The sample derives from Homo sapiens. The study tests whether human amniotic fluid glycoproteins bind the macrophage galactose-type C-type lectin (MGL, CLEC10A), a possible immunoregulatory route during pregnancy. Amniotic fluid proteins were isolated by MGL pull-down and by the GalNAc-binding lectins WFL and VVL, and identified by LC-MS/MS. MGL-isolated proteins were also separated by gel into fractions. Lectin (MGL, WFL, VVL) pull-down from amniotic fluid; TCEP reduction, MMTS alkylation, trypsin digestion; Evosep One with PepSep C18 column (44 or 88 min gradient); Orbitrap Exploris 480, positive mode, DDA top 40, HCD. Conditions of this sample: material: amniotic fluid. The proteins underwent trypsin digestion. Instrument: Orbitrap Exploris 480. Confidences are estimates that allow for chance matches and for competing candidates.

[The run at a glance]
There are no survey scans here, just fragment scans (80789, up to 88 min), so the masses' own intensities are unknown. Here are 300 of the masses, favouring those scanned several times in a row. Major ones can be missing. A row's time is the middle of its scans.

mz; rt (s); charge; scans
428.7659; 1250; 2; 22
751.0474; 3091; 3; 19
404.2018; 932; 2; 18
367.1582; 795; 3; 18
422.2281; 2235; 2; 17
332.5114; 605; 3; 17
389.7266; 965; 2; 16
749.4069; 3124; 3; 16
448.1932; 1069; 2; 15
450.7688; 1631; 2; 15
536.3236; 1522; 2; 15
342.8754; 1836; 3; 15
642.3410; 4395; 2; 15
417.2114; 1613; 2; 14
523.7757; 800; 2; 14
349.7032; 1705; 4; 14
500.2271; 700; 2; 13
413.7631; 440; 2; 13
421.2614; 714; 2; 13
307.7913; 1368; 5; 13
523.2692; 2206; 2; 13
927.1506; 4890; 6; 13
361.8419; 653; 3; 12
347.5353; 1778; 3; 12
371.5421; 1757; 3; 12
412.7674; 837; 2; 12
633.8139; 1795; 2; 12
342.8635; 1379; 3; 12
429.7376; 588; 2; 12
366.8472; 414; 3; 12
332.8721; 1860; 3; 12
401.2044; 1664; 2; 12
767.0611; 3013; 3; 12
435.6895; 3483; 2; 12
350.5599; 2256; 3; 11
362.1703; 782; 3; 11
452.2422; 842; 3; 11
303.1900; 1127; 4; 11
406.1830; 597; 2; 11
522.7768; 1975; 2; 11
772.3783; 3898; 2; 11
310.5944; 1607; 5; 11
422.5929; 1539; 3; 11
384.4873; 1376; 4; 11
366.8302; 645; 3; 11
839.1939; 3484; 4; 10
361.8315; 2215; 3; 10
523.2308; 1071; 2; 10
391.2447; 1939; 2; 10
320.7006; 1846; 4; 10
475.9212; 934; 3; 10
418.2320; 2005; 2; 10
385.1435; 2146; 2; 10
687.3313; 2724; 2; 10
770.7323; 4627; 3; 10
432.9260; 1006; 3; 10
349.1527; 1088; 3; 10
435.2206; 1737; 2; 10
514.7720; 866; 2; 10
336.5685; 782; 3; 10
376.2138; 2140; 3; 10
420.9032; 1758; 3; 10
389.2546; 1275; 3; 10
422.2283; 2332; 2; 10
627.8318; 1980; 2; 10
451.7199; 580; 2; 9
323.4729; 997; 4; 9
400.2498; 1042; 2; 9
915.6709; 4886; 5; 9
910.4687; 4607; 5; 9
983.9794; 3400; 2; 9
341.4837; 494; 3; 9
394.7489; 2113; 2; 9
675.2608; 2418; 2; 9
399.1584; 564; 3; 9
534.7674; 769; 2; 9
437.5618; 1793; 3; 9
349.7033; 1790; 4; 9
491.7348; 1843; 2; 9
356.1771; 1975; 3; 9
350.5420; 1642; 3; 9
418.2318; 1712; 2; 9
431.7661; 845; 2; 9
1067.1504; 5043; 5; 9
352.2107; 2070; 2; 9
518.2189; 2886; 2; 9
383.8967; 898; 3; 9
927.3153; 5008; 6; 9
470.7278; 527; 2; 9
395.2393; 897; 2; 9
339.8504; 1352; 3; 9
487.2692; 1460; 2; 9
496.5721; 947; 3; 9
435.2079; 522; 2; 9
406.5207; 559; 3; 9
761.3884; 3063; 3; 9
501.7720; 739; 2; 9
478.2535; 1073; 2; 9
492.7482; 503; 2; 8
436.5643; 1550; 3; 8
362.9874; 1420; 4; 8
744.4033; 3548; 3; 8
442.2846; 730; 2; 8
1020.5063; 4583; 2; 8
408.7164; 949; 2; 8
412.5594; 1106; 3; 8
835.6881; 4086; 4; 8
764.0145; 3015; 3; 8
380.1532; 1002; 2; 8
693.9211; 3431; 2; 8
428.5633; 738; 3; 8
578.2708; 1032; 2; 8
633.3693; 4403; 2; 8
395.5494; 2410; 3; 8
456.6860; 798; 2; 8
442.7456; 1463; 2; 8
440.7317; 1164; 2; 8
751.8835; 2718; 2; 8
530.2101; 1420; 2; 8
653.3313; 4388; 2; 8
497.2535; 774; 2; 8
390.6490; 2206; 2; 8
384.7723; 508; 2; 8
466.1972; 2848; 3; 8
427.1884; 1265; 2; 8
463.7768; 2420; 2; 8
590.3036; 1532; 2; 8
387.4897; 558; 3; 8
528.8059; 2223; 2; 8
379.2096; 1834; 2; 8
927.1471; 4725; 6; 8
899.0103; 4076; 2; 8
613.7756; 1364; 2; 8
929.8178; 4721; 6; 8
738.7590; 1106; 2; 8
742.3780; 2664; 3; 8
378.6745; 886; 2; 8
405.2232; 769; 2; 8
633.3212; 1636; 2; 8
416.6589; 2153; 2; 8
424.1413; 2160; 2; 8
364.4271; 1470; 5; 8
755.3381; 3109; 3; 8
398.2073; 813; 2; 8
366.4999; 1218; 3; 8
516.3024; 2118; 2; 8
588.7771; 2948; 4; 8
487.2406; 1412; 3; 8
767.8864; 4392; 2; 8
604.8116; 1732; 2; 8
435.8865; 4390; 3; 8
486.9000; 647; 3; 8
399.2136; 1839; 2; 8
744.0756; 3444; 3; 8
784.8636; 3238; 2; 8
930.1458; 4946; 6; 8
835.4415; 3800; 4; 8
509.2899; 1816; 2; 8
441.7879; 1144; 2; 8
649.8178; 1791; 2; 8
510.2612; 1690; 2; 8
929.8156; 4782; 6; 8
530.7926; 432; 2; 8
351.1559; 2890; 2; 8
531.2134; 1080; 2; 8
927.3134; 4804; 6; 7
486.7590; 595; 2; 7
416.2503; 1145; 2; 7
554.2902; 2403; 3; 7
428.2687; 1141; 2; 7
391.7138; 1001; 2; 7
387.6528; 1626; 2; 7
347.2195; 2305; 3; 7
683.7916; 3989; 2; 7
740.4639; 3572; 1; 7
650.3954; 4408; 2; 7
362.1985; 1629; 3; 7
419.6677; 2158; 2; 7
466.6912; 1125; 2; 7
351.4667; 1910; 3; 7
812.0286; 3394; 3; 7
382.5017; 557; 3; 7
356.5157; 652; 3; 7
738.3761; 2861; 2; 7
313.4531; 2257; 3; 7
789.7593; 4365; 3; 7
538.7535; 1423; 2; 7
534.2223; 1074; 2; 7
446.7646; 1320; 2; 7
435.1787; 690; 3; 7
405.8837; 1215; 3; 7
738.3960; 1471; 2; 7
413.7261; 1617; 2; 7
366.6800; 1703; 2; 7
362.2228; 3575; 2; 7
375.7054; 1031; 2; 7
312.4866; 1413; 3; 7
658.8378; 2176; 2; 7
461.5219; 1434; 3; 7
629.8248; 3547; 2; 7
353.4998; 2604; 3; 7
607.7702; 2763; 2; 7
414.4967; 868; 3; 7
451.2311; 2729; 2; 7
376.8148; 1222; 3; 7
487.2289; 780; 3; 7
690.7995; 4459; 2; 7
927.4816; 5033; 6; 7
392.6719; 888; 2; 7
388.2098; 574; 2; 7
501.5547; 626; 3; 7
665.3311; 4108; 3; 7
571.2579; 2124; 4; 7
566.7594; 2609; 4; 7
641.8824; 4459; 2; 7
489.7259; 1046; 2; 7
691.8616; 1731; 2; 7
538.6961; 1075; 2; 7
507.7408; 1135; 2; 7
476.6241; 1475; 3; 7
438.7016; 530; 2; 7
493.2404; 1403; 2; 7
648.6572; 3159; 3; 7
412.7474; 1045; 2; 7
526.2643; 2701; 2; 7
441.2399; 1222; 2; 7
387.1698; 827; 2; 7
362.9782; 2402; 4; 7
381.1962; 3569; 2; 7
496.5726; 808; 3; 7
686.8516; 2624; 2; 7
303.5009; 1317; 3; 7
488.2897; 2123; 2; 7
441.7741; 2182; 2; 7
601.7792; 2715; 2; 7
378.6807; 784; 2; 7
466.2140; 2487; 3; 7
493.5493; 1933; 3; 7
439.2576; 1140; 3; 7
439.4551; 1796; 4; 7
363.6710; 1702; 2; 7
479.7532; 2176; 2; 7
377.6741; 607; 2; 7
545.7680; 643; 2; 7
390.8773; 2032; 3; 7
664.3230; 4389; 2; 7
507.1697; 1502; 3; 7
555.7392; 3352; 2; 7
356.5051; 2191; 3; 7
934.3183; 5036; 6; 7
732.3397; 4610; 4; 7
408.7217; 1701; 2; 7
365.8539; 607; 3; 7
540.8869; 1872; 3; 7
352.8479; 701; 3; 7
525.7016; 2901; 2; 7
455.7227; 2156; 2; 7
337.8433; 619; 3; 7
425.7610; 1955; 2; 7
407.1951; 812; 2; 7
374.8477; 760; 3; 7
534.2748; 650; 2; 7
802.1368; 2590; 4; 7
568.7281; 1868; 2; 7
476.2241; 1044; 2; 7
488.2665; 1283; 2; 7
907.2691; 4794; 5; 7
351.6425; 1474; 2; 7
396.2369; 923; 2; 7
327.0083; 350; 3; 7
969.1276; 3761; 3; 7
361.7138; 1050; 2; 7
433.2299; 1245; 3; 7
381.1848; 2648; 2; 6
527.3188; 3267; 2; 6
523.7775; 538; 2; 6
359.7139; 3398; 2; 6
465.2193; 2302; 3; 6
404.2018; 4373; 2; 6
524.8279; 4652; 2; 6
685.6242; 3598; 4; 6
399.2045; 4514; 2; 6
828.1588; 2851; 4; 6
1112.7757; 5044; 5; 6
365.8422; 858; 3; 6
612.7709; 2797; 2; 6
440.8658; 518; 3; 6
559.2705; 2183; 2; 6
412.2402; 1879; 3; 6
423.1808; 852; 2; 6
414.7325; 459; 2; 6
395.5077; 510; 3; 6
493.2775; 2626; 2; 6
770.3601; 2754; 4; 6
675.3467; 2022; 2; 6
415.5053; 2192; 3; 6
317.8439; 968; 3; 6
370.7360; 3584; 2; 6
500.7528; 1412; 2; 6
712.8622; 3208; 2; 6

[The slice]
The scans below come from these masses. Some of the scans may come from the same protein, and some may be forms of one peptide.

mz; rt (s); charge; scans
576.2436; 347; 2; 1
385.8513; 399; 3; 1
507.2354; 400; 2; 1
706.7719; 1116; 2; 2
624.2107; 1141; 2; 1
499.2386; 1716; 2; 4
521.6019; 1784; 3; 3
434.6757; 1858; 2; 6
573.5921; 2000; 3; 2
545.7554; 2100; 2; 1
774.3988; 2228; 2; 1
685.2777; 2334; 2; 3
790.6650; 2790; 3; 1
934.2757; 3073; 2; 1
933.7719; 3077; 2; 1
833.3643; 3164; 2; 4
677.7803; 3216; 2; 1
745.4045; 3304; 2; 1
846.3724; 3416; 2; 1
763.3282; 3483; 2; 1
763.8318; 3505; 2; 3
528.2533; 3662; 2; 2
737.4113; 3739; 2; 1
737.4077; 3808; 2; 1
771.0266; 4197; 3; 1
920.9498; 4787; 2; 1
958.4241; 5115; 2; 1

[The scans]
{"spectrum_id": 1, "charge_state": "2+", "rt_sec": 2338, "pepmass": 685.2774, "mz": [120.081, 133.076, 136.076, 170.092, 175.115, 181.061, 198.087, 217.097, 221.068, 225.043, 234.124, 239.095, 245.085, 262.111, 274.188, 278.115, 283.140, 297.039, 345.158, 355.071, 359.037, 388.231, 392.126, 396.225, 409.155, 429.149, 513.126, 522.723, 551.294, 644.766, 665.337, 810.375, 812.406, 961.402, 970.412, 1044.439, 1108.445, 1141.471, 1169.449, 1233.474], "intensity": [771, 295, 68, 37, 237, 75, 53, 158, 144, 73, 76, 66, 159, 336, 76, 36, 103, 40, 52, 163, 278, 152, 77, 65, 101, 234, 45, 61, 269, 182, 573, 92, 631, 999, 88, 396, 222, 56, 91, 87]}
What it could be:
- FNM[Oxidation]C[Methylthio]FNYNVR (confidence 99%)
Ion assignments: 120.08 is immonium F; 136.08 is immonium Y; 234.12 is a2; 274.19 is y2; 278.12 is int(NY); 297.04 is int(M[Oxidation]C[Methylthio]); 345.16 is b3-CH4SO; 388.23 is y3; 392.13 is b3-NH3; 409.16 is b3; 551.29 is y4; 665.34 is y5; 812.41 is y6; 961.40 is y7; 1044.44 is y8-CH4SO; 1108.45 is y8

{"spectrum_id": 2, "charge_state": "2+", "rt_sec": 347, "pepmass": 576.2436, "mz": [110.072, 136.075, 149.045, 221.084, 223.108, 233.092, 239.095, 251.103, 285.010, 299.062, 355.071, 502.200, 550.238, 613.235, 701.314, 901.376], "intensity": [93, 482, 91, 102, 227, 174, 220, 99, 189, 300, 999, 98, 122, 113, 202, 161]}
What it could be:
- YSAEAQAM[Oxidation]QH (confidence 75%)
Ion assignments: 110.07 is immonium H; 136.08 is immonium Y; 223.11 is a2; 233.09 is b2-H2O; 251.10 is b2; 502.20 is y4; 613.24 is y5-NH3; 701.31 is y6; 901.38 is y8

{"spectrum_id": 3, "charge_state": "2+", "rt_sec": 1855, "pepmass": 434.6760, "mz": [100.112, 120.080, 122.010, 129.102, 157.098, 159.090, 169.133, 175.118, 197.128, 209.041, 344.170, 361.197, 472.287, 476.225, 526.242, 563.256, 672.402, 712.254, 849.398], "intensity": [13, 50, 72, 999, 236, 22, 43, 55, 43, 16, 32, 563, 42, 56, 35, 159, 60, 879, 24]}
What it could be:
- GVC[Methylthio]SDWR (confidence 99%)
Ion assignments: 129.10 is a2; 157.10 is b2; 159.09 is immonium W; 175.12 is y1; 344.17 is y2-NH3; 361.20 is y2; 476.23 is y3; 563.26 is y4; 712.25 is y5

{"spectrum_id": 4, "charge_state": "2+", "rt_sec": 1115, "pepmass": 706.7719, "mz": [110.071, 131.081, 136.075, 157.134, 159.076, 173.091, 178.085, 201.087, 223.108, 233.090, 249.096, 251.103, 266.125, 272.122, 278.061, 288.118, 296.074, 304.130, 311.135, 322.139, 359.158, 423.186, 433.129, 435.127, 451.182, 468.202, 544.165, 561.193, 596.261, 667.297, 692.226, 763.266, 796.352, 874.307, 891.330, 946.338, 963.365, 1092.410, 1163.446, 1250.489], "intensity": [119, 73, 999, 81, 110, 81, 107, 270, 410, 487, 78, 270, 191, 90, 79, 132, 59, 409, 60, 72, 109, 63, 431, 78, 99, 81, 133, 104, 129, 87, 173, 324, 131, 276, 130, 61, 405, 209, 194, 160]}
What it could be:
- YSAEAQAMQHQC[Methylthio] (confidence 99%)
Ion assignments: 110.07 is immonium H; 131.08 is int(SA-CO); 136.08 is immonium Y; 159.08 is int(SA); 173.09 is int(AE-CO); 201.09 is int(AE); 223.11 is a2; 233.09 is b2-H2O; 251.10 is b2; 266.13 is int(QH); 272.12 is int(AEA); 278.06 is y2-H2O; 288.12 is int(SAE); 296.07 is y2; 304.13 is b3-H2O; 322.14 is b3; 359.16 is int(SAEA); 423.19 is a4; 433.13 is y3; 451.18 is b4; 468.20 is int(AMQH); 544.17 is y4-NH3; 561.19 is y4; 692.23 is y5; 763.27 is y6; 874.31 is y7-NH3; 891.33 is y7

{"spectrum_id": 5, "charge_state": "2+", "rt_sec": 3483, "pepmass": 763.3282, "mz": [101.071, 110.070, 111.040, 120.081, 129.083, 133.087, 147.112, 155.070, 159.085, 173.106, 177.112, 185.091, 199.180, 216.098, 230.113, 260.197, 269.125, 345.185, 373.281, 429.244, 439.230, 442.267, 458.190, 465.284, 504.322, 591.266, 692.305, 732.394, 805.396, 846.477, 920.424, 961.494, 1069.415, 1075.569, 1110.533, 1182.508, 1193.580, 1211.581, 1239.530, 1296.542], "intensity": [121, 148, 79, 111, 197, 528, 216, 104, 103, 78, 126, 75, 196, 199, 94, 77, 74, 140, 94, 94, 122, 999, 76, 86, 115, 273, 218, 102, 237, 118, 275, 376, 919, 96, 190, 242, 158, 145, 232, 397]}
What it could be:
- GATGGLC[Methylthio]DLTC[Methylthio]PPTK (confidence 99%)
Ion assignments: 101.07 is a2; 147.11 is y1; 216.10 is int(TGG); 230.11 is b3; 269.13 is b4-H2O; 439.23 is b6-H2O; 442.27 is y4; 591.27 is y5; 692.31 is y6; 805.40 is y7; 920.42 is y8; 1069.42 is y9; 1182.51 is y10; 1239.53 is y11; 1296.54 is y12

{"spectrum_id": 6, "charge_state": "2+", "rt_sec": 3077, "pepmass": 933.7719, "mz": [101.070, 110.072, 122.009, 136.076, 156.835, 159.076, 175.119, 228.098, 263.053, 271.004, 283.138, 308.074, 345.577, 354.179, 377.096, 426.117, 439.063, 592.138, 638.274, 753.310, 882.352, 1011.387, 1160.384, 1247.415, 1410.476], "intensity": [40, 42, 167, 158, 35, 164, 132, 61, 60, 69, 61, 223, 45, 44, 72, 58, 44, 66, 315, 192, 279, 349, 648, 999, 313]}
What it could be:
- TGC[Methylthio]C[Methylthio]YSC[Methylthio]EEDSC[Methylthio]QVR (confidence 99%)
Ion assignments: 101.07 is immonium Q; 136.08 is immonium Y; 159.08 is b2; 175.12 is y1; 308.07 is b3; 439.06 is b4-H2O; 638.27 is y5; 882.35 is y7; 1011.39 is y8; 1160.38 is y9; 1247.42 is y10; 1410.48 is y11

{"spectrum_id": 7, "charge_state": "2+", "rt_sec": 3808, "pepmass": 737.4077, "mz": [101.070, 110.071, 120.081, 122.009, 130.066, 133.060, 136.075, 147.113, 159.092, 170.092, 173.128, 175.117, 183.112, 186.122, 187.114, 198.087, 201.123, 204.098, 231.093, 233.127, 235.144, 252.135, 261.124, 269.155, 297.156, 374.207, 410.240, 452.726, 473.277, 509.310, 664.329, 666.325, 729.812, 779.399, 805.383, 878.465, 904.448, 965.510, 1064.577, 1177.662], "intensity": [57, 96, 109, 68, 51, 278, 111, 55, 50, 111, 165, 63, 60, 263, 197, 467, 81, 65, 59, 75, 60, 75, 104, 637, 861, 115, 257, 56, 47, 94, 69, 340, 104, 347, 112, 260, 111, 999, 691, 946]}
What it could be:
- [Delta:H(2)C(2)]-NGVLVSVLGTTTMR (confidence 85%)
Ion assignments: 170.09 is a2; 175.12 is y1; 198.09 is b2; 297.16 is b3; 410.24 is b4; 509.31 is b5; 666.33 is y6; 965.51 is y9; 1064.58 is y10; 1177.66 is y11

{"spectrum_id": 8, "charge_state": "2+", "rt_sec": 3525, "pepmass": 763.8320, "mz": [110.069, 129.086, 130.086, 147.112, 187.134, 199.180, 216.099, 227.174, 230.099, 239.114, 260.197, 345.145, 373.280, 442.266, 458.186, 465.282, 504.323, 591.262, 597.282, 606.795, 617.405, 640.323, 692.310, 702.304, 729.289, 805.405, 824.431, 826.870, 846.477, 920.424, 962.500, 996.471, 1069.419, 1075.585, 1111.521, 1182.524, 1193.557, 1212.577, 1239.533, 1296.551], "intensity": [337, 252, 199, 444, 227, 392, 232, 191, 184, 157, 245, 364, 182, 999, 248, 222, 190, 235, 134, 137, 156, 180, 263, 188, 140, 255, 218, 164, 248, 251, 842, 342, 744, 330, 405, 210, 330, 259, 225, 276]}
What it could be:
- GATGGLC[Methylthio]DLTC[Methylthio]PPTK isolated at M+1 (confidence 99%)
Ion assignments: 130.09 is y1-NH3; 147.11 is y1; 216.10 is int(TGG); 442.27 is y4; 591.26 is y5; 692.31 is y6; 805.41 is y7; 920.42 is y8; 1069.42 is y9; 1182.52 is y10; 1239.53 is y11; 1296.55 is y12

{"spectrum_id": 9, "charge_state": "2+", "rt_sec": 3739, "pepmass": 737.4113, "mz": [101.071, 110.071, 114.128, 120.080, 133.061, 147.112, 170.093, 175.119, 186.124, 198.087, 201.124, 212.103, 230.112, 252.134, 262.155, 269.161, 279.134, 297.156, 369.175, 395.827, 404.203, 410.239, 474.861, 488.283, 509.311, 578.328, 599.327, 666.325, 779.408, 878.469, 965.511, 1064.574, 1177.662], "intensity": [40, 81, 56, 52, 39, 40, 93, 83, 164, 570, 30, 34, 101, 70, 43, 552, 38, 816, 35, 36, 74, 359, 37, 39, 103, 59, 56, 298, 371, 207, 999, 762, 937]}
Same precursor as scan 7. The peaks in common include scan 7's b3, b4, b5, y1, y6, y9, y10 and y11.
What it could be:
- [Delta:H(2)C(2)]-NGVLVSVLGTTTMR (confidence 85%)
Ion assignments: 170.09 is a2; 175.12 is y1; 198.09 is b2; 269.16 is a3; 297.16 is b3; 410.24 is b4; 509.31 is b5; 578.33 is b6-H2O; 666.33 is y6; 779.41 is y7; 878.47 is y8; 965.51 is y9; 1064.57 is y10; 1177.66 is y11

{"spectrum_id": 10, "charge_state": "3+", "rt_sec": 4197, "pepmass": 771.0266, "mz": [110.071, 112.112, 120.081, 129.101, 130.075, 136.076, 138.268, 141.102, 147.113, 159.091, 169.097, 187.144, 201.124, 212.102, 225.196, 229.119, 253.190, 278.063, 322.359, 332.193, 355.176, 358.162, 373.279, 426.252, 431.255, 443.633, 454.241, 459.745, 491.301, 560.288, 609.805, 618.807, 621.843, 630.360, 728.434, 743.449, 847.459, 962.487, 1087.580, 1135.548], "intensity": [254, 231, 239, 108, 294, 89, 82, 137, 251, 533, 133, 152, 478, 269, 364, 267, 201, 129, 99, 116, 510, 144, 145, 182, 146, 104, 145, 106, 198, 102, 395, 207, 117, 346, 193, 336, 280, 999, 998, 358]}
What it could be:
- DIEC[Methylthio]QAESFPNWTLAQVGQK isolated at M+1 (confidence 85%)
Ion assignments: 120.08 is immonium F; 129.10 is y1-H2O; 147.11 is y1; 159.09 is immonium W; 201.12 is a2; 229.12 is b2; 332.19 is y3; 358.16 is b3; 431.26 is y4; 630.36 is y6; 743.45 is y7

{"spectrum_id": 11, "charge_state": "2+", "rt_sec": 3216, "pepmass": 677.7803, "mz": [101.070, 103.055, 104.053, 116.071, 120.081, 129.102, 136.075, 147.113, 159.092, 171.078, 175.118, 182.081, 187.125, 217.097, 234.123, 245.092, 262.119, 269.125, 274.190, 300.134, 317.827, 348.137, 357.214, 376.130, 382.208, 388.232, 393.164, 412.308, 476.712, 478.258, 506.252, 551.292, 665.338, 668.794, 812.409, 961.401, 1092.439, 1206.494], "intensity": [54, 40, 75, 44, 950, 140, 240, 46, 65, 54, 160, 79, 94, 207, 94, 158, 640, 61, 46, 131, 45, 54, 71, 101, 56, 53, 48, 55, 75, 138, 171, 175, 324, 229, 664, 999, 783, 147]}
What it could be:
- FNMC[Methylthio]FNYNVR isolated at M+1 (confidence 99%)
Ion assignments: 104.05 is immonium M; 120.08 is immonium F; 136.08 is immonium Y; 175.12 is y1; 234.12 is a2; 245.09 is b2-NH3; 262.12 is b2; 274.19 is y2; 376.13 is b3-NH3; 388.23 is y3; 393.16 is b3; 551.29 is y4; 665.34 is y5; 812.41 is y6; 961.40 is y7; 1092.44 is y8; 1206.49 is y9

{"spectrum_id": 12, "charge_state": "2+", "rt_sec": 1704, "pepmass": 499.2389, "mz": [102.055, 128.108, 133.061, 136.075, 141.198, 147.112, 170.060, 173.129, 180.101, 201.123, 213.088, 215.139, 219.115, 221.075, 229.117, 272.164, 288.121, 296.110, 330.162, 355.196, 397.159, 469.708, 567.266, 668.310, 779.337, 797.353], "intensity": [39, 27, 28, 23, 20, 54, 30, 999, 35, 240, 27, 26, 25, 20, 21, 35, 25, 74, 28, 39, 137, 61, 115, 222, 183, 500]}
What it could be:
- SLETGLTC[Methylthio]K (confidence 99%)
Ion assignments: 102.06 is immonium E; 147.11 is y1; 173.13 is a2; 201.12 is b2; 215.14 is int(LT); 288.12 is int(ETG); 296.11 is y2; 330.16 is b3; 397.16 is y3; 567.27 is y5; 668.31 is y6; 779.34 is y7-H2O; 797.35 is y7

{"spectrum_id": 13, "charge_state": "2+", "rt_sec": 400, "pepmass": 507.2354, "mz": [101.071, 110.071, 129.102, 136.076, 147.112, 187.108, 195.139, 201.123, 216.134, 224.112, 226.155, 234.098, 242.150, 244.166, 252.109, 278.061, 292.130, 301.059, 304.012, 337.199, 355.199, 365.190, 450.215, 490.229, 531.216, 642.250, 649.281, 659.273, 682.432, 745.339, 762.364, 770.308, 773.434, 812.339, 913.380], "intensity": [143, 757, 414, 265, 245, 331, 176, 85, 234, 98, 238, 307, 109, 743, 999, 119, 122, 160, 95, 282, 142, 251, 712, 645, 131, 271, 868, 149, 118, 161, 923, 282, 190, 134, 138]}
What it could be:
- GGHLC[Methylthio]QQPK (confidence 99%)
Ion assignments: 101.07 is immonium Q; 110.07 is immonium H; 129.10 is y1-H2O; 147.11 is y1; 224.11 is a3; 226.16 is y2-H2O; 234.10 is b3-H2O; 244.17 is y2; 252.11 is b3; 278.06 is int(C[Methylthio]Q); 337.20 is a4; 355.20 is y3-NH3; 365.19 is b4; 450.22 is y7++; 642.25 is b6; 649.28 is y5; 745.34 is y6-NH3; 762.36 is y6; 770.31 is b7

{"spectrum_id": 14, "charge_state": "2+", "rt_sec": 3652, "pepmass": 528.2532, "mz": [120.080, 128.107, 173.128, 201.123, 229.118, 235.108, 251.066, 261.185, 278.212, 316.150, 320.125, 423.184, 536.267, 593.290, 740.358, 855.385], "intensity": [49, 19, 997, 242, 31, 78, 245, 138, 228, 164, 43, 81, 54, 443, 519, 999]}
What it could be:
- SLDFGLVC[Methylthio]R (confidence 99%)
Ion assignments: 120.08 is immonium F; 173.13 is a2; 201.12 is b2; 229.12 is int(LD); 316.15 is b3; 320.13 is int(DFG); 423.18 is y3; 536.27 is y4; 593.29 is y5; 740.36 is y6; 855.39 is y7

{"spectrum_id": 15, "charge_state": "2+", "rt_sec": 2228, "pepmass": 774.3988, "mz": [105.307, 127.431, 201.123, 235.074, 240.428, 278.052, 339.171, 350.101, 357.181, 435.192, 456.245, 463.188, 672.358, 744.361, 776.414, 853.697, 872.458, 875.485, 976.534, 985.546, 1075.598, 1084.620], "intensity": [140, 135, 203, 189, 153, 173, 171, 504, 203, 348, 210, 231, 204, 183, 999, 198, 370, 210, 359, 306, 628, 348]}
What it could be:
- SM[Oxidation]DIVLTVTMVHGK isolated at M+1 (confidence 90%)
Ion assignments: 235.07 is b2; 350.10 is b3; 435.19 is a4; 463.19 is b4; 672.36 is y6; 872.46 is y8; 985.55 is y9; 1084.62 is y10

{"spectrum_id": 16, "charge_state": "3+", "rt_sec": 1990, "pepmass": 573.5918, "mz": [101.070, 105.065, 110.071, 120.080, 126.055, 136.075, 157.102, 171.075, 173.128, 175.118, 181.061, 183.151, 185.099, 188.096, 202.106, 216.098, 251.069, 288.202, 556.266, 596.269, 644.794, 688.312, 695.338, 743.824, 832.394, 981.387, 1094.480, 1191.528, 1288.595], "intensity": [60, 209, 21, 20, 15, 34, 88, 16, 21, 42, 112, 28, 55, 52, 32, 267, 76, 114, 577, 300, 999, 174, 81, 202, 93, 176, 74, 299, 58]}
What it could be:
- SQQSPPLC[Methylthio]HDYELR (confidence 99%)
Ion assignments: 101.07 is immonium Q; 110.07 is immonium H; 136.08 is immonium Y; 175.12 is y1; 216.10 is b2; 288.20 is y2; 596.27 is y9++; 644.79 is y10++; 688.31 is y11++; 695.34 is y5; 743.82 is y12-NH3++; 832.39 is y6; 981.39 is y7; 1094.48 is y8; 1191.53 is y9; 1288.60 is y10

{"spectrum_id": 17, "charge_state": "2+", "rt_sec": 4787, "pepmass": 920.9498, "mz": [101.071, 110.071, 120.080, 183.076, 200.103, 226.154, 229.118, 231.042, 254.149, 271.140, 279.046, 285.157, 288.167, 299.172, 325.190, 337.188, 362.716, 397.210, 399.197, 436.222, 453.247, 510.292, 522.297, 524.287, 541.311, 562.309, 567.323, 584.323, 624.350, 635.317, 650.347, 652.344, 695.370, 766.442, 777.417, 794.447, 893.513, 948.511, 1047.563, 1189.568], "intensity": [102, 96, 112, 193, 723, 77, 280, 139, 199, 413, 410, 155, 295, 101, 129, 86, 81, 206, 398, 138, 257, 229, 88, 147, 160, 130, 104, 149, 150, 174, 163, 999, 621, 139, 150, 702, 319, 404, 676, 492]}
What it could be:
- AQAQPGVPLGELGQVVEC[Methylthio] (confidence 60%)
Ion assignments: 101.07 is immonium Q; 183.08 is b2-NH3; 200.10 is b2; 254.15 is int(PGV); 271.14 is b3; 279.05 is y2-H2O; 285.16 is int(GQV); 299.17 is int(LGQ); 397.21 is int(PLGE); 399.20 is b4; 510.29 is int(PLGEL); 624.35 is a7; 635.32 is b7-NH3; 652.34 is b7; 1189.57 is y11

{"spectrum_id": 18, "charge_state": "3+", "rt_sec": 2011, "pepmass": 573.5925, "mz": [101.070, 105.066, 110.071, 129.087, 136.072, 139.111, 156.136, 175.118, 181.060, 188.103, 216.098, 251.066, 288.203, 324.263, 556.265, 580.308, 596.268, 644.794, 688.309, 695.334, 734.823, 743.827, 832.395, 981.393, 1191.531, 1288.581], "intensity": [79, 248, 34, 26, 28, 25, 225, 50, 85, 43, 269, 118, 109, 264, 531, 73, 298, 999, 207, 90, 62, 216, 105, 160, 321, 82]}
Same precursor as scan 16 and at about the same time. Shared peaks include that scan's y5, y6, y7, y9, y9++, y10, y10++ and y11++.
What it could be:
- SQQSPPLC[Methylthio]HDYELR (confidence 99%)
Ion assignments: 101.07 is immonium Q; 110.07 is immonium H; 175.12 is y1; 188.10 is a2; 216.10 is b2; 288.20 is y2; 580.31 is y4; 596.27 is y9++; 644.79 is y10++; 688.31 is y11++; 695.33 is y5; 743.83 is y12-NH3++; 832.40 is y6; 981.39 is y7; 1191.53 is y9; 1288.58 is y10

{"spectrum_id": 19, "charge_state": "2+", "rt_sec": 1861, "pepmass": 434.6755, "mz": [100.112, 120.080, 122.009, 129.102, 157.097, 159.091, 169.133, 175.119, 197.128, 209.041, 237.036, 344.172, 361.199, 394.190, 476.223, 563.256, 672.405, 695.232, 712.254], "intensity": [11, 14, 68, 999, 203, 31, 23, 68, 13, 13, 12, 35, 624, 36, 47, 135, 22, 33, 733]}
Same precursor as scan 3 and at about the same time. The peaks in common include scan 3's b2, y1, y2, y3, y4 and y5.
What it could be:
- GVC[Methylthio]SDWR (confidence 99%)
Ion assignments: 129.10 is a2; 157.10 is b2; 159.09 is immonium W; 175.12 is y1; 209.04 is int(C[Methylthio]S-CO); 237.04 is int(C[Methylthio]S); 344.17 is y2-NH3; 361.20 is y2; 476.22 is y3; 563.26 is y4; 695.23 is y5-NH3; 712.25 is y5

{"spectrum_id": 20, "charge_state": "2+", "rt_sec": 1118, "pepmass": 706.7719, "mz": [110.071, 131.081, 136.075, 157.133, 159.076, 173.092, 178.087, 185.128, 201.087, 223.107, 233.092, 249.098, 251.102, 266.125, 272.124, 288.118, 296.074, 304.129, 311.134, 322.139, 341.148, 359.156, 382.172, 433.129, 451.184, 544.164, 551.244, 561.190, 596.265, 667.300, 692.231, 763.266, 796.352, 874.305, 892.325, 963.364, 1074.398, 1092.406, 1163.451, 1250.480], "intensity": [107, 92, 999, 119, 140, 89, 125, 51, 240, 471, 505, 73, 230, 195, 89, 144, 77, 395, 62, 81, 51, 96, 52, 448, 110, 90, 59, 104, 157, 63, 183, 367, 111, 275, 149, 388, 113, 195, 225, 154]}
The same precursor as scan 4 and at about the same time. Shared peaks include that scan's b2, b3, b4, y2, y3, y4, y5 and y6.
What it could be:
- YSAEAQAMQHQC[Methylthio] (confidence 99%)
Ion assignments: 110.07 is immonium H; 131.08 is int(SA-CO); 136.08 is immonium Y; 159.08 is int(SA); 173.09 is int(AE-CO); 201.09 is int(AE); 223.11 is a2; 233.09 is b2-H2O; 251.10 is b2; 266.13 is int(QH); 272.12 is int(AEA); 288.12 is int(SAE); 296.07 is y2; 304.13 is b3-H2O; 322.14 is b3; 359.16 is int(SAEA); 433.13 is y3; 451.18 is b4; 544.16 is y4-NH3; 561.19 is y4; 692.23 is y5; 763.27 is y6; 874.31 is y7-NH3

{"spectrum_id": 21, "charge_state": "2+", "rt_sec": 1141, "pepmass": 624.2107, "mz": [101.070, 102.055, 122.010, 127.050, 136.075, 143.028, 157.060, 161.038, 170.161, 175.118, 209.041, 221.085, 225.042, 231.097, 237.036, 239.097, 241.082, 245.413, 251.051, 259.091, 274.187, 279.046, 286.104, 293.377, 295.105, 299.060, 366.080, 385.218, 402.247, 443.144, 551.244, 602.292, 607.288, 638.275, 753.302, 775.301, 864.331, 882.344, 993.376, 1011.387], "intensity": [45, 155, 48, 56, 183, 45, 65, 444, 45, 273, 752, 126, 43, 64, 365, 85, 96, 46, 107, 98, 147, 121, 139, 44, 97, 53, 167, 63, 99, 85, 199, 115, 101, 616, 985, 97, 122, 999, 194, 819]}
Relative to scan 6, the neutral mass is about 619.12 Da lighter. Recurring here: scan 6's y1, y5, y7 and y8.
What it could be:
- SC[Methylthio]EEDSC[Methylthio]QVR (confidence 99%)
Ion assignments: 101.07 is immonium Q; 102.06 is immonium E; 175.12 is y1; 209.04 is a2; 231.10 is int(EE-CO); 237.04 is b2; 241.08 is int(EE-H2O); 251.05 is int(C[Methylthio]E-CO); 259.09 is int(EE); 274.19 is y2; 279.05 is int(C[Methylthio]E); 366.08 is b3; 385.22 is y3-NH3; 402.25 is y3; 551.24 is y4; 638.28 is y5; 753.30 is y6; 864.33 is y7-H2O; 882.34 is y7; 993.38 is y8-H2O; 1011.39 is y8

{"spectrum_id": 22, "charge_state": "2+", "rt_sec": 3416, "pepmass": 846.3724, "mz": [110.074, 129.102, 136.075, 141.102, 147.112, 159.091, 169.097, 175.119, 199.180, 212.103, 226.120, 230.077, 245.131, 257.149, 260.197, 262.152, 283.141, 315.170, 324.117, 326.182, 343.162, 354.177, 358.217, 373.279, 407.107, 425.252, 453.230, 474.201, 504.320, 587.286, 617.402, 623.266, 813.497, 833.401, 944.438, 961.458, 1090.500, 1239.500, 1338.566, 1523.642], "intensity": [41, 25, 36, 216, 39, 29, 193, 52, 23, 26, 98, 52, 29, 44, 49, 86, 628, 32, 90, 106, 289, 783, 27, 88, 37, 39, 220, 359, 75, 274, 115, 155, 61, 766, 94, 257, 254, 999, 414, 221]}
What it could be:
- [Delta:H(2)C(2)]-AAGGAVC[Methylthio]EQPLGLEC[Methylthio]R (confidence 90%)
Ion assignments: 141.10 is a2; 169.10 is b2; 175.12 is y1; 226.12 is b3; 283.14 is b4; 324.12 is y2; 326.18 is a5; 354.18 is b5; 407.11 is int(C[Methylthio]EQ); 623.27 is y5; 833.40 is y7; 944.44 is y8-NH3; 961.46 is y8; 1090.50 is y9; 1239.50 is y10; 1338.57 is y11; 1523.64 is y14

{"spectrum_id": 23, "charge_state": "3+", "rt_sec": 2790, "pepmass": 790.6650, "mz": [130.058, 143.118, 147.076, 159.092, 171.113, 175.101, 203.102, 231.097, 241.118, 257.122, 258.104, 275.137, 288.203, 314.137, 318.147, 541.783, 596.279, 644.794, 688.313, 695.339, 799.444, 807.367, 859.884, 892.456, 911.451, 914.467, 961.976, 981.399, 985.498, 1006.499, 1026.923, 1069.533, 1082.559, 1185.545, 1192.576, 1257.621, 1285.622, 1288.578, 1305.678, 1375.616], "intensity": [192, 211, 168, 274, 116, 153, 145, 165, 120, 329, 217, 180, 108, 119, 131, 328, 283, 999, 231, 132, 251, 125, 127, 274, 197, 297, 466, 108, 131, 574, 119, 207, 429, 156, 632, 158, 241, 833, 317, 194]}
Relative to scan 18, the neutral mass is about 651.22 Da heavier. Shared peaks include that scan's y2, y5, y7, y10, y10++ and y11++.
What it could be:
- GLM[Oxidation]C[Methylthio]ANSQQSPPLC[Methylthio]HDYELR (confidence 90%)
Ion assignments: 143.12 is a2; 171.11 is b2; 288.20 is y2; 318.15 is b3; 644.79 is y10++; 688.31 is y11++; 695.34 is y5; 807.37 is y13-H2O++; 859.88 is y14++; 981.40 is y7; 1026.92 is y17++; 1288.58 is y10; 1375.62 is y11

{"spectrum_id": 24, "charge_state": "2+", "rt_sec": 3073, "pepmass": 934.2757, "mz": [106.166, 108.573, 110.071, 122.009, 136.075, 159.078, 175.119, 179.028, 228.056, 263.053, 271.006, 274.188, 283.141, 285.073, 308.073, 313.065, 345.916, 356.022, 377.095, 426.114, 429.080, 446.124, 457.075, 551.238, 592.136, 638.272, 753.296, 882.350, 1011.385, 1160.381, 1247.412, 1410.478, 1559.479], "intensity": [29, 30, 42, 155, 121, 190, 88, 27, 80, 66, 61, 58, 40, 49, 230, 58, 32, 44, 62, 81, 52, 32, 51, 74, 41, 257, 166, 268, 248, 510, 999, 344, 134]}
What it could be:
- TGC[Methylthio]C[Methylthio]YSC[Methylthio]EEDSC[Methylthio]QVR isolated at M+1 (confidence 99%)
Ion assignments: 136.08 is immonium Y; 159.08 is b2; 175.12 is y1; 274.19 is y2; 285.07 is int(C[Methylthio]Y-CO); 308.07 is b3; 313.07 is int(C[Methylthio]Y); 356.02 is int(GC[Methylthio]C[Methylthio]); 457.08 is b4; 551.24 is y4; 638.27 is y5; 753.30 is y6; 882.35 is y7; 1011.39 is y8; 1160.38 is y9; 1247.41 is y10; 1410.48 is y11; 1559.48 is y12

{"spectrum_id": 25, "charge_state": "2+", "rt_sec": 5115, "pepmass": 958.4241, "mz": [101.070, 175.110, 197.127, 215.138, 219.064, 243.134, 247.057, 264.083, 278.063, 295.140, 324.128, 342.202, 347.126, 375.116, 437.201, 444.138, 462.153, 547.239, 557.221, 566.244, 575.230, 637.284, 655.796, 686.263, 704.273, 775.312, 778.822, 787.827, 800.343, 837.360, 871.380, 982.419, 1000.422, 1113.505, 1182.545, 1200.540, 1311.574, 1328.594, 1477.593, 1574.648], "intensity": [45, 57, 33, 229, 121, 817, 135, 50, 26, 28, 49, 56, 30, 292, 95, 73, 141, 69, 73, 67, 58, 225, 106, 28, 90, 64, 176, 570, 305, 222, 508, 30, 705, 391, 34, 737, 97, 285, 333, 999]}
What it could be:
- LEVPC[Methylthio]QSLEAYAELC[Methylthio]R (confidence 99%)
Ion assignments: 101.07 is immonium Q; 197.13 is int(VP); 215.14 is a2; 219.06 is int(PC[Methylthio]-CO); 243.13 is b2; 247.06 is int(PC[Methylthio]); 278.06 is int(C[Methylthio]Q); 342.20 is b3; 375.12 is int(PC[Methylthio]Q); 437.20 is y3; 566.24 is y4; 575.23 is int(PC[Methylthio]QSL); 637.28 is y5; 655.80 is y11-H2O++; 704.27 is int(PC[Methylthio]QSLE); 778.82 is y13-H2O++; 787.83 is y13++; 800.34 is y6; 837.36 is y14++; 871.38 is y7; 982.42 is y8-H2O; 1000.42 is y8; 1113.51 is y9; 1200.54 is y10; 1311.57 is y11-NH3; 1328.59 is y11; 1477.59 is y12; 1574.65 is y13

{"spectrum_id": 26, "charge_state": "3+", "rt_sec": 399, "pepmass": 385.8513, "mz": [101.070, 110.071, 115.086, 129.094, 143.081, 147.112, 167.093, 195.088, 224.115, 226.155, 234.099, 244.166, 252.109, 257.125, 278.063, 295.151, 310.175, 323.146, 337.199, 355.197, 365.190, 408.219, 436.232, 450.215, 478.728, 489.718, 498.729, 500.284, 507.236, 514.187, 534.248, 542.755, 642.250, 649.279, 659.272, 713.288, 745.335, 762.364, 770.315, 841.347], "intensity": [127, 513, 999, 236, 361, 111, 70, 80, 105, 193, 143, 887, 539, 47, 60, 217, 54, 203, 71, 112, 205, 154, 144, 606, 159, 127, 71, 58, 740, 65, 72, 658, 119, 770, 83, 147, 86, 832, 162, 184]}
Against scan 13, this peptide measures about 142.08 Da heavier. Shared peaks include that scan's y1, y2, y5, y6 and y7++.
What it could be:
- AAGGHLC[Methylthio]QQPK (confidence 99%)
Ion assignments: 101.07 is immonium Q; 110.07 is immonium H; 115.09 is a2; 143.08 is b2; 147.11 is y1; 167.09 is int(GH-CO); 195.09 is int(GH); 226.16 is y2-H2O; 244.17 is y2; 252.11 is int(GGH); 257.13 is b4; 278.06 is int(C[Methylthio]Q); 323.15 is int(AGGH); 355.20 is y3-NH3; 365.19 is int(GGHL); 450.22 is y7++; 478.73 is y8++; 500.28 is y4; 507.24 is y9++; 542.76 is y10++; 649.28 is y5; 745.34 is y6-NH3; 762.36 is y6

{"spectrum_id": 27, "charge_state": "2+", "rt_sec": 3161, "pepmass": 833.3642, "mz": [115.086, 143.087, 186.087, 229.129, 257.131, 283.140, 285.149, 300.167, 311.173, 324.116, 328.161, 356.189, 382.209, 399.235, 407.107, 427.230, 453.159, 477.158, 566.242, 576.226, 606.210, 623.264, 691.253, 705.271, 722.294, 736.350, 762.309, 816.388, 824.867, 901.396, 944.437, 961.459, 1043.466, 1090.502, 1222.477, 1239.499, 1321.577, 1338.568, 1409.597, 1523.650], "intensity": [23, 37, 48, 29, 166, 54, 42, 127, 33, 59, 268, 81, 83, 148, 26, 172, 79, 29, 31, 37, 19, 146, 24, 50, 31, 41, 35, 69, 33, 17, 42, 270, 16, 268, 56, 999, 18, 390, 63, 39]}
Relative to scan 22, this peptide measures about 26.02 Da lighter. The peaks in common include scan 22's y2, y5, y8, y9, y10, y11 and y14. Moved by the same mass: scan 22's b5 to 328.16.
What it could be:
- AAGGAVC[Methylthio]EQPLGLEC[Methylthio]R (confidence 99%)
Ion assignments: 115.09 is a2; 186.09 is int(AGG); 300.17 is a5; 324.12 is y2; 328.16 is b5; 399.24 is a6; 407.11 is int(C[Methylthio]EQ); 427.23 is b6; 453.16 is y3; 566.24 is y4; 576.23 is b7; 623.26 is y5; 705.27 is b8; 736.35 is y6; 944.44 is y8-NH3; 961.46 is y8; 1043.47 is b11; 1090.50 is y9; 1222.48 is y10-NH3; 1239.50 is y10; 1338.57 is y11; 1409.60 is y12; 1523.65 is y14

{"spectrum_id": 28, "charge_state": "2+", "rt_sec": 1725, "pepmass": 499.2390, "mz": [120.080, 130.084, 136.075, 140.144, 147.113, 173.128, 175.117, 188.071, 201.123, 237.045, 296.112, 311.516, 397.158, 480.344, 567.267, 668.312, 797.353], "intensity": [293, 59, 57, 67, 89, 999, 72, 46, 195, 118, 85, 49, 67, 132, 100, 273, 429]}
Same precursor as scan 12 and at about the same time. Shared peaks include scan 12's b2, y1, y2, y3, y5, y6 and y7.
What it could be:
- SLETGLTC[Methylthio]K (confidence 99%)
Ion assignments: 130.08 is y1-NH3; 147.11 is y1; 173.13 is a2; 201.12 is b2; 296.11 is y2; 397.16 is y3; 567.27 is y5; 668.31 is y6; 797.35 is y7

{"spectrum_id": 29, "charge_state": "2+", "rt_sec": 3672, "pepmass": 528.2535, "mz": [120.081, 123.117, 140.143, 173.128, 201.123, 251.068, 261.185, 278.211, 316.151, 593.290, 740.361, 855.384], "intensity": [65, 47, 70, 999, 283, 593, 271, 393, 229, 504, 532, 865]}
Same precursor as scan 14 and at about the same time. Recurring here: scan 14's b2, b3, y5, y6 and y7.
What it could be:
- SLDFGLVC[Methylthio]R (confidence 85%)
Ion assignments: 120.08 is immonium F; 173.13 is a2; 201.12 is b2; 316.15 is b3; 593.29 is y5; 740.36 is y6; 855.38 is y7

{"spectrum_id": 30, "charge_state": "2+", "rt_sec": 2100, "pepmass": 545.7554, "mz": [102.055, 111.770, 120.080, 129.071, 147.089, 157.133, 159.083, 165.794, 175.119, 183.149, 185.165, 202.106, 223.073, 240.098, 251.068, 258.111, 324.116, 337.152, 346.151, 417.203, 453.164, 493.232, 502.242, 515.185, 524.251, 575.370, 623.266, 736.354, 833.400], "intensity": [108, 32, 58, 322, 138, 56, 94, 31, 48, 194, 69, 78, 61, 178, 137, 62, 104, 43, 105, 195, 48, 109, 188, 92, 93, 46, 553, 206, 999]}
Against scan 27, the neutral mass is about 575.22 Da lighter. Shared peaks include that scan's y2, y3, y5 and y6.
What it could be:
- EQPLGLEC[Methylthio]R (confidence 99%)
Ion assignments: 102.06 is a1; 175.12 is y1; 240.10 is b2-H2O; 258.11 is b2; 324.12 is y2; 337.15 is b3-H2O; 417.20 is y7++; 453.16 is y3; 623.27 is y5; 736.35 is y6; 833.40 is y7

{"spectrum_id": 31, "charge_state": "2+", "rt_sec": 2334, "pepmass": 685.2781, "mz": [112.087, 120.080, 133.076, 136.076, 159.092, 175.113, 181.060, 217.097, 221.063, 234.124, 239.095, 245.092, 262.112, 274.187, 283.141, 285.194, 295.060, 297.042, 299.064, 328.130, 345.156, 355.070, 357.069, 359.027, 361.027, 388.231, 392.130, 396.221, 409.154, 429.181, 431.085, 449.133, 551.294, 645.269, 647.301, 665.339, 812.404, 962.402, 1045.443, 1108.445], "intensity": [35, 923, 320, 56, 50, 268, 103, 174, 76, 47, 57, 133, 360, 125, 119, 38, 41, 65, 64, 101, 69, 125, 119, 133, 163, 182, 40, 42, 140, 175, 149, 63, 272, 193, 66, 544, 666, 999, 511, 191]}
The same precursor as scan 1 and at about the same time. Recurring here: that scan's b3, y2, y3, y4, y5, y6 and y8.
What it could be:
- FNM[Oxidation]C[Methylthio]FNYNVR (confidence 99%)
Ion assignments: 112.09 is immonium R-NH3; 120.08 is immonium F; 136.08 is immonium Y; 234.12 is a2; 245.09 is b2-NH3; 274.19 is y2; 297.04 is int(M[Oxidation]C[Methylthio]); 345.16 is b3-CH4SO; 388.23 is y3; 392.13 is b3-NH3; 409.15 is b3; 551.29 is y4; 665.34 is y5; 812.40 is y6; 1108.45 is y8

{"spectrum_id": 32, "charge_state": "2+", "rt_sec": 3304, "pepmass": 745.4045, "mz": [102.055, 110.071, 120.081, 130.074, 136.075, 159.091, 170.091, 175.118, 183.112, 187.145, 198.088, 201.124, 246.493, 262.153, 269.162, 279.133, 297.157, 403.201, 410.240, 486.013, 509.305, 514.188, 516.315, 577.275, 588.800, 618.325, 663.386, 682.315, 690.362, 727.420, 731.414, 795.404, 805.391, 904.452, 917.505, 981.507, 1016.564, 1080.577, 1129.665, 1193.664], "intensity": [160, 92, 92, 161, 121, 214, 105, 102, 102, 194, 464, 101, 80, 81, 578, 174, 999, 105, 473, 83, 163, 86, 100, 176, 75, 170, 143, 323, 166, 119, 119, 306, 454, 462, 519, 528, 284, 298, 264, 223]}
Compared with scan 9, this peptide measures about 15.99 Da heavier. Shared peaks include scan 9's b2, b3, b4, b5 and y1. Moved by the same mass: that scan's y6 to 682.32, y7 to 795.40, y9 to 981.51, y10 to 1080.58, y11 to 1193.66.
What it could be:
- [Delta:H(2)C(2)]-NGVLVSVLGTTTM[Oxidation]R (confidence 90%)
Ion assignments: 170.09 is a2; 175.12 is y1; 198.09 is b2; 269.16 is a3; 297.16 is b3; 410.24 is b4; 509.31 is b5; 618.33 is y6-CH4SO; 682.32 is y6; 795.40 is y7; 917.51 is y9-CH4SO; 981.51 is y9; 1080.58 is y10; 1129.67 is y11-CH4SO; 1193.66 is y11

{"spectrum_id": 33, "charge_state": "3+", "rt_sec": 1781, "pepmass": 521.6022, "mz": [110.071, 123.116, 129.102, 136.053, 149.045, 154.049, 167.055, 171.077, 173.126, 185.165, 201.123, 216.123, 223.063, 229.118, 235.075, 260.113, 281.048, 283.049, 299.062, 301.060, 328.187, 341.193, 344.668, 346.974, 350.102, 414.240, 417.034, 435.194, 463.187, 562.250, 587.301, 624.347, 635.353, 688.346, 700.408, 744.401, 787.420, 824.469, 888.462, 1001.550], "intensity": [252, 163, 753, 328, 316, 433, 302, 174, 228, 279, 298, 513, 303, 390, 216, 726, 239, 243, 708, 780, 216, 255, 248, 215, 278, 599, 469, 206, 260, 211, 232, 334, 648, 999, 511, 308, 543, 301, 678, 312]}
What it could be:
- SM[Oxidation]DIVLTVTM[Oxidation]VHGK (confidence 99%)
Ion assignments: 110.07 is immonium H; 129.10 is y1-H2O; 171.08 is b2-CH4SO; 235.08 is b2; 328.19 is int(DIV); 341.19 is y3; 350.10 is b3; 435.19 is a4; 463.19 is b4; 562.25 is b5; 587.30 is y5; 624.35 is y6-CH4SO; 688.35 is y6; 787.42 is y7; 824.47 is y8-CH4SO; 888.46 is y8; 1001.55 is y9

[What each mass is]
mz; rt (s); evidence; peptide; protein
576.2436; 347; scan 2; YSAEAQAM[Oxidation]QH (uncertain); MUC5B, if the peptide is right
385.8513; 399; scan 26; AAGGHLC[Methylthio]QQPK; MUC5B
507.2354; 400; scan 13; GGHLC[Methylthio]QQPK; MUC5B
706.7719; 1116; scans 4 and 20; YSAEAQAMQHQC[Methylthio]; MUC5B
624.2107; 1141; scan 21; SC[Methylthio]EEDSC[Methylthio]QVR; MUC5B
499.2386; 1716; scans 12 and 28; SLETGLTC[Methylthio]K; MUC5B
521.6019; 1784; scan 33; SM[Oxidation]DIVLTVTM[Oxidation]VHGK; MUC5B
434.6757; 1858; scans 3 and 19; GVC[Methylthio]SDWR; MUC5B
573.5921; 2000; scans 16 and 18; SQQSPPLC[Methylthio]HDYELR; MUC5B
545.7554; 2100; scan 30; EQPLGLEC[Methylthio]R; MUC5B
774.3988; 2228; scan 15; SM[Oxidation]DIVLTVTMVHGK isolated at M+1; MUC5B
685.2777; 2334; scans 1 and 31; FNM[Oxidation]C[Methylthio]FNYNVR; MUC5B
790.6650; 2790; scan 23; GLM[Oxidation]C[Methylthio]ANSQQSPPLC[Methylthio]HDYELR; MUC5B
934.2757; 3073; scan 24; TGC[Methylthio]C[Methylthio]YSC[Methylthio]EEDSC[Methylthio]QVR isolated at M+1; MUC5B
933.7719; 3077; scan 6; TGC[Methylthio]C[Methylthio]YSC[Methylthio]EEDSC[Methylthio]QVR; MUC5B
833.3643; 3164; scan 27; AAGGAVC[Methylthio]EQPLGLEC[Methylthio]R; MUC5B
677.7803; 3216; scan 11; FNMC[Methylthio]FNYNVR isolated at M+1; MUC5B
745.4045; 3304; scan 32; [Delta:H(2)C(2)]-NGVLVSVLGTTTM[Oxidation]R; MUC5B
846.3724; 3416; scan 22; [Delta:H(2)C(2)]-AAGGAVC[Methylthio]EQPLGLEC[Methylthio]R; MUC5B
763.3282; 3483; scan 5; GATGGLC[Methylthio]DLTC[Methylthio]PPTK; MUC5B
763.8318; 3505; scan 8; GATGGLC[Methylthio]DLTC[Methylthio]PPTK isolated at M+1; MUC5B
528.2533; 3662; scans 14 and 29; SLDFGLVC[Methylthio]R; MUC5B
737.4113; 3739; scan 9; [Delta:H(2)C(2)]-NGVLVSVLGTTTMR; MUC5B
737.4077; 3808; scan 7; [Delta:H(2)C(2)]-NGVLVSVLGTTTMR; MUC5B
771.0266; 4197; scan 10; DIEC[Methylthio]QAESFPNWTLAQVGQK isolated at M+1; MUC5B
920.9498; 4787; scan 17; AQAQPGVPLGELGQVVEC[Methylthio] (uncertain); MUC5B, if the peptide is right
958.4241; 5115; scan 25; LEVPC[Methylthio]QSLEAYAELC[Methylthio]R; MUC5B

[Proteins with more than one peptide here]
- Scans 1, 3, 4, 5, 6, 7, 8, 9, 10, 11, 12, 13, 14, 15, 16, 18, 19, 20, 21, 22, 23, 24, 25, 26, 27, 28, 29, 30, 31, 32 and 33: 18 peptides of Mucin-5B (MUC5B, Q9HC84). These scans cover residues 1404-1423, 1535-1565, 1850-1858, 1866-1875, 2346-2361, 2380-2388, 5142-5155, 5174-5187, 5324-5339, 5342-5363, 5647-5661 and 5691-5702 of its 5762 residues. Scans 2 and 17 may belong here too.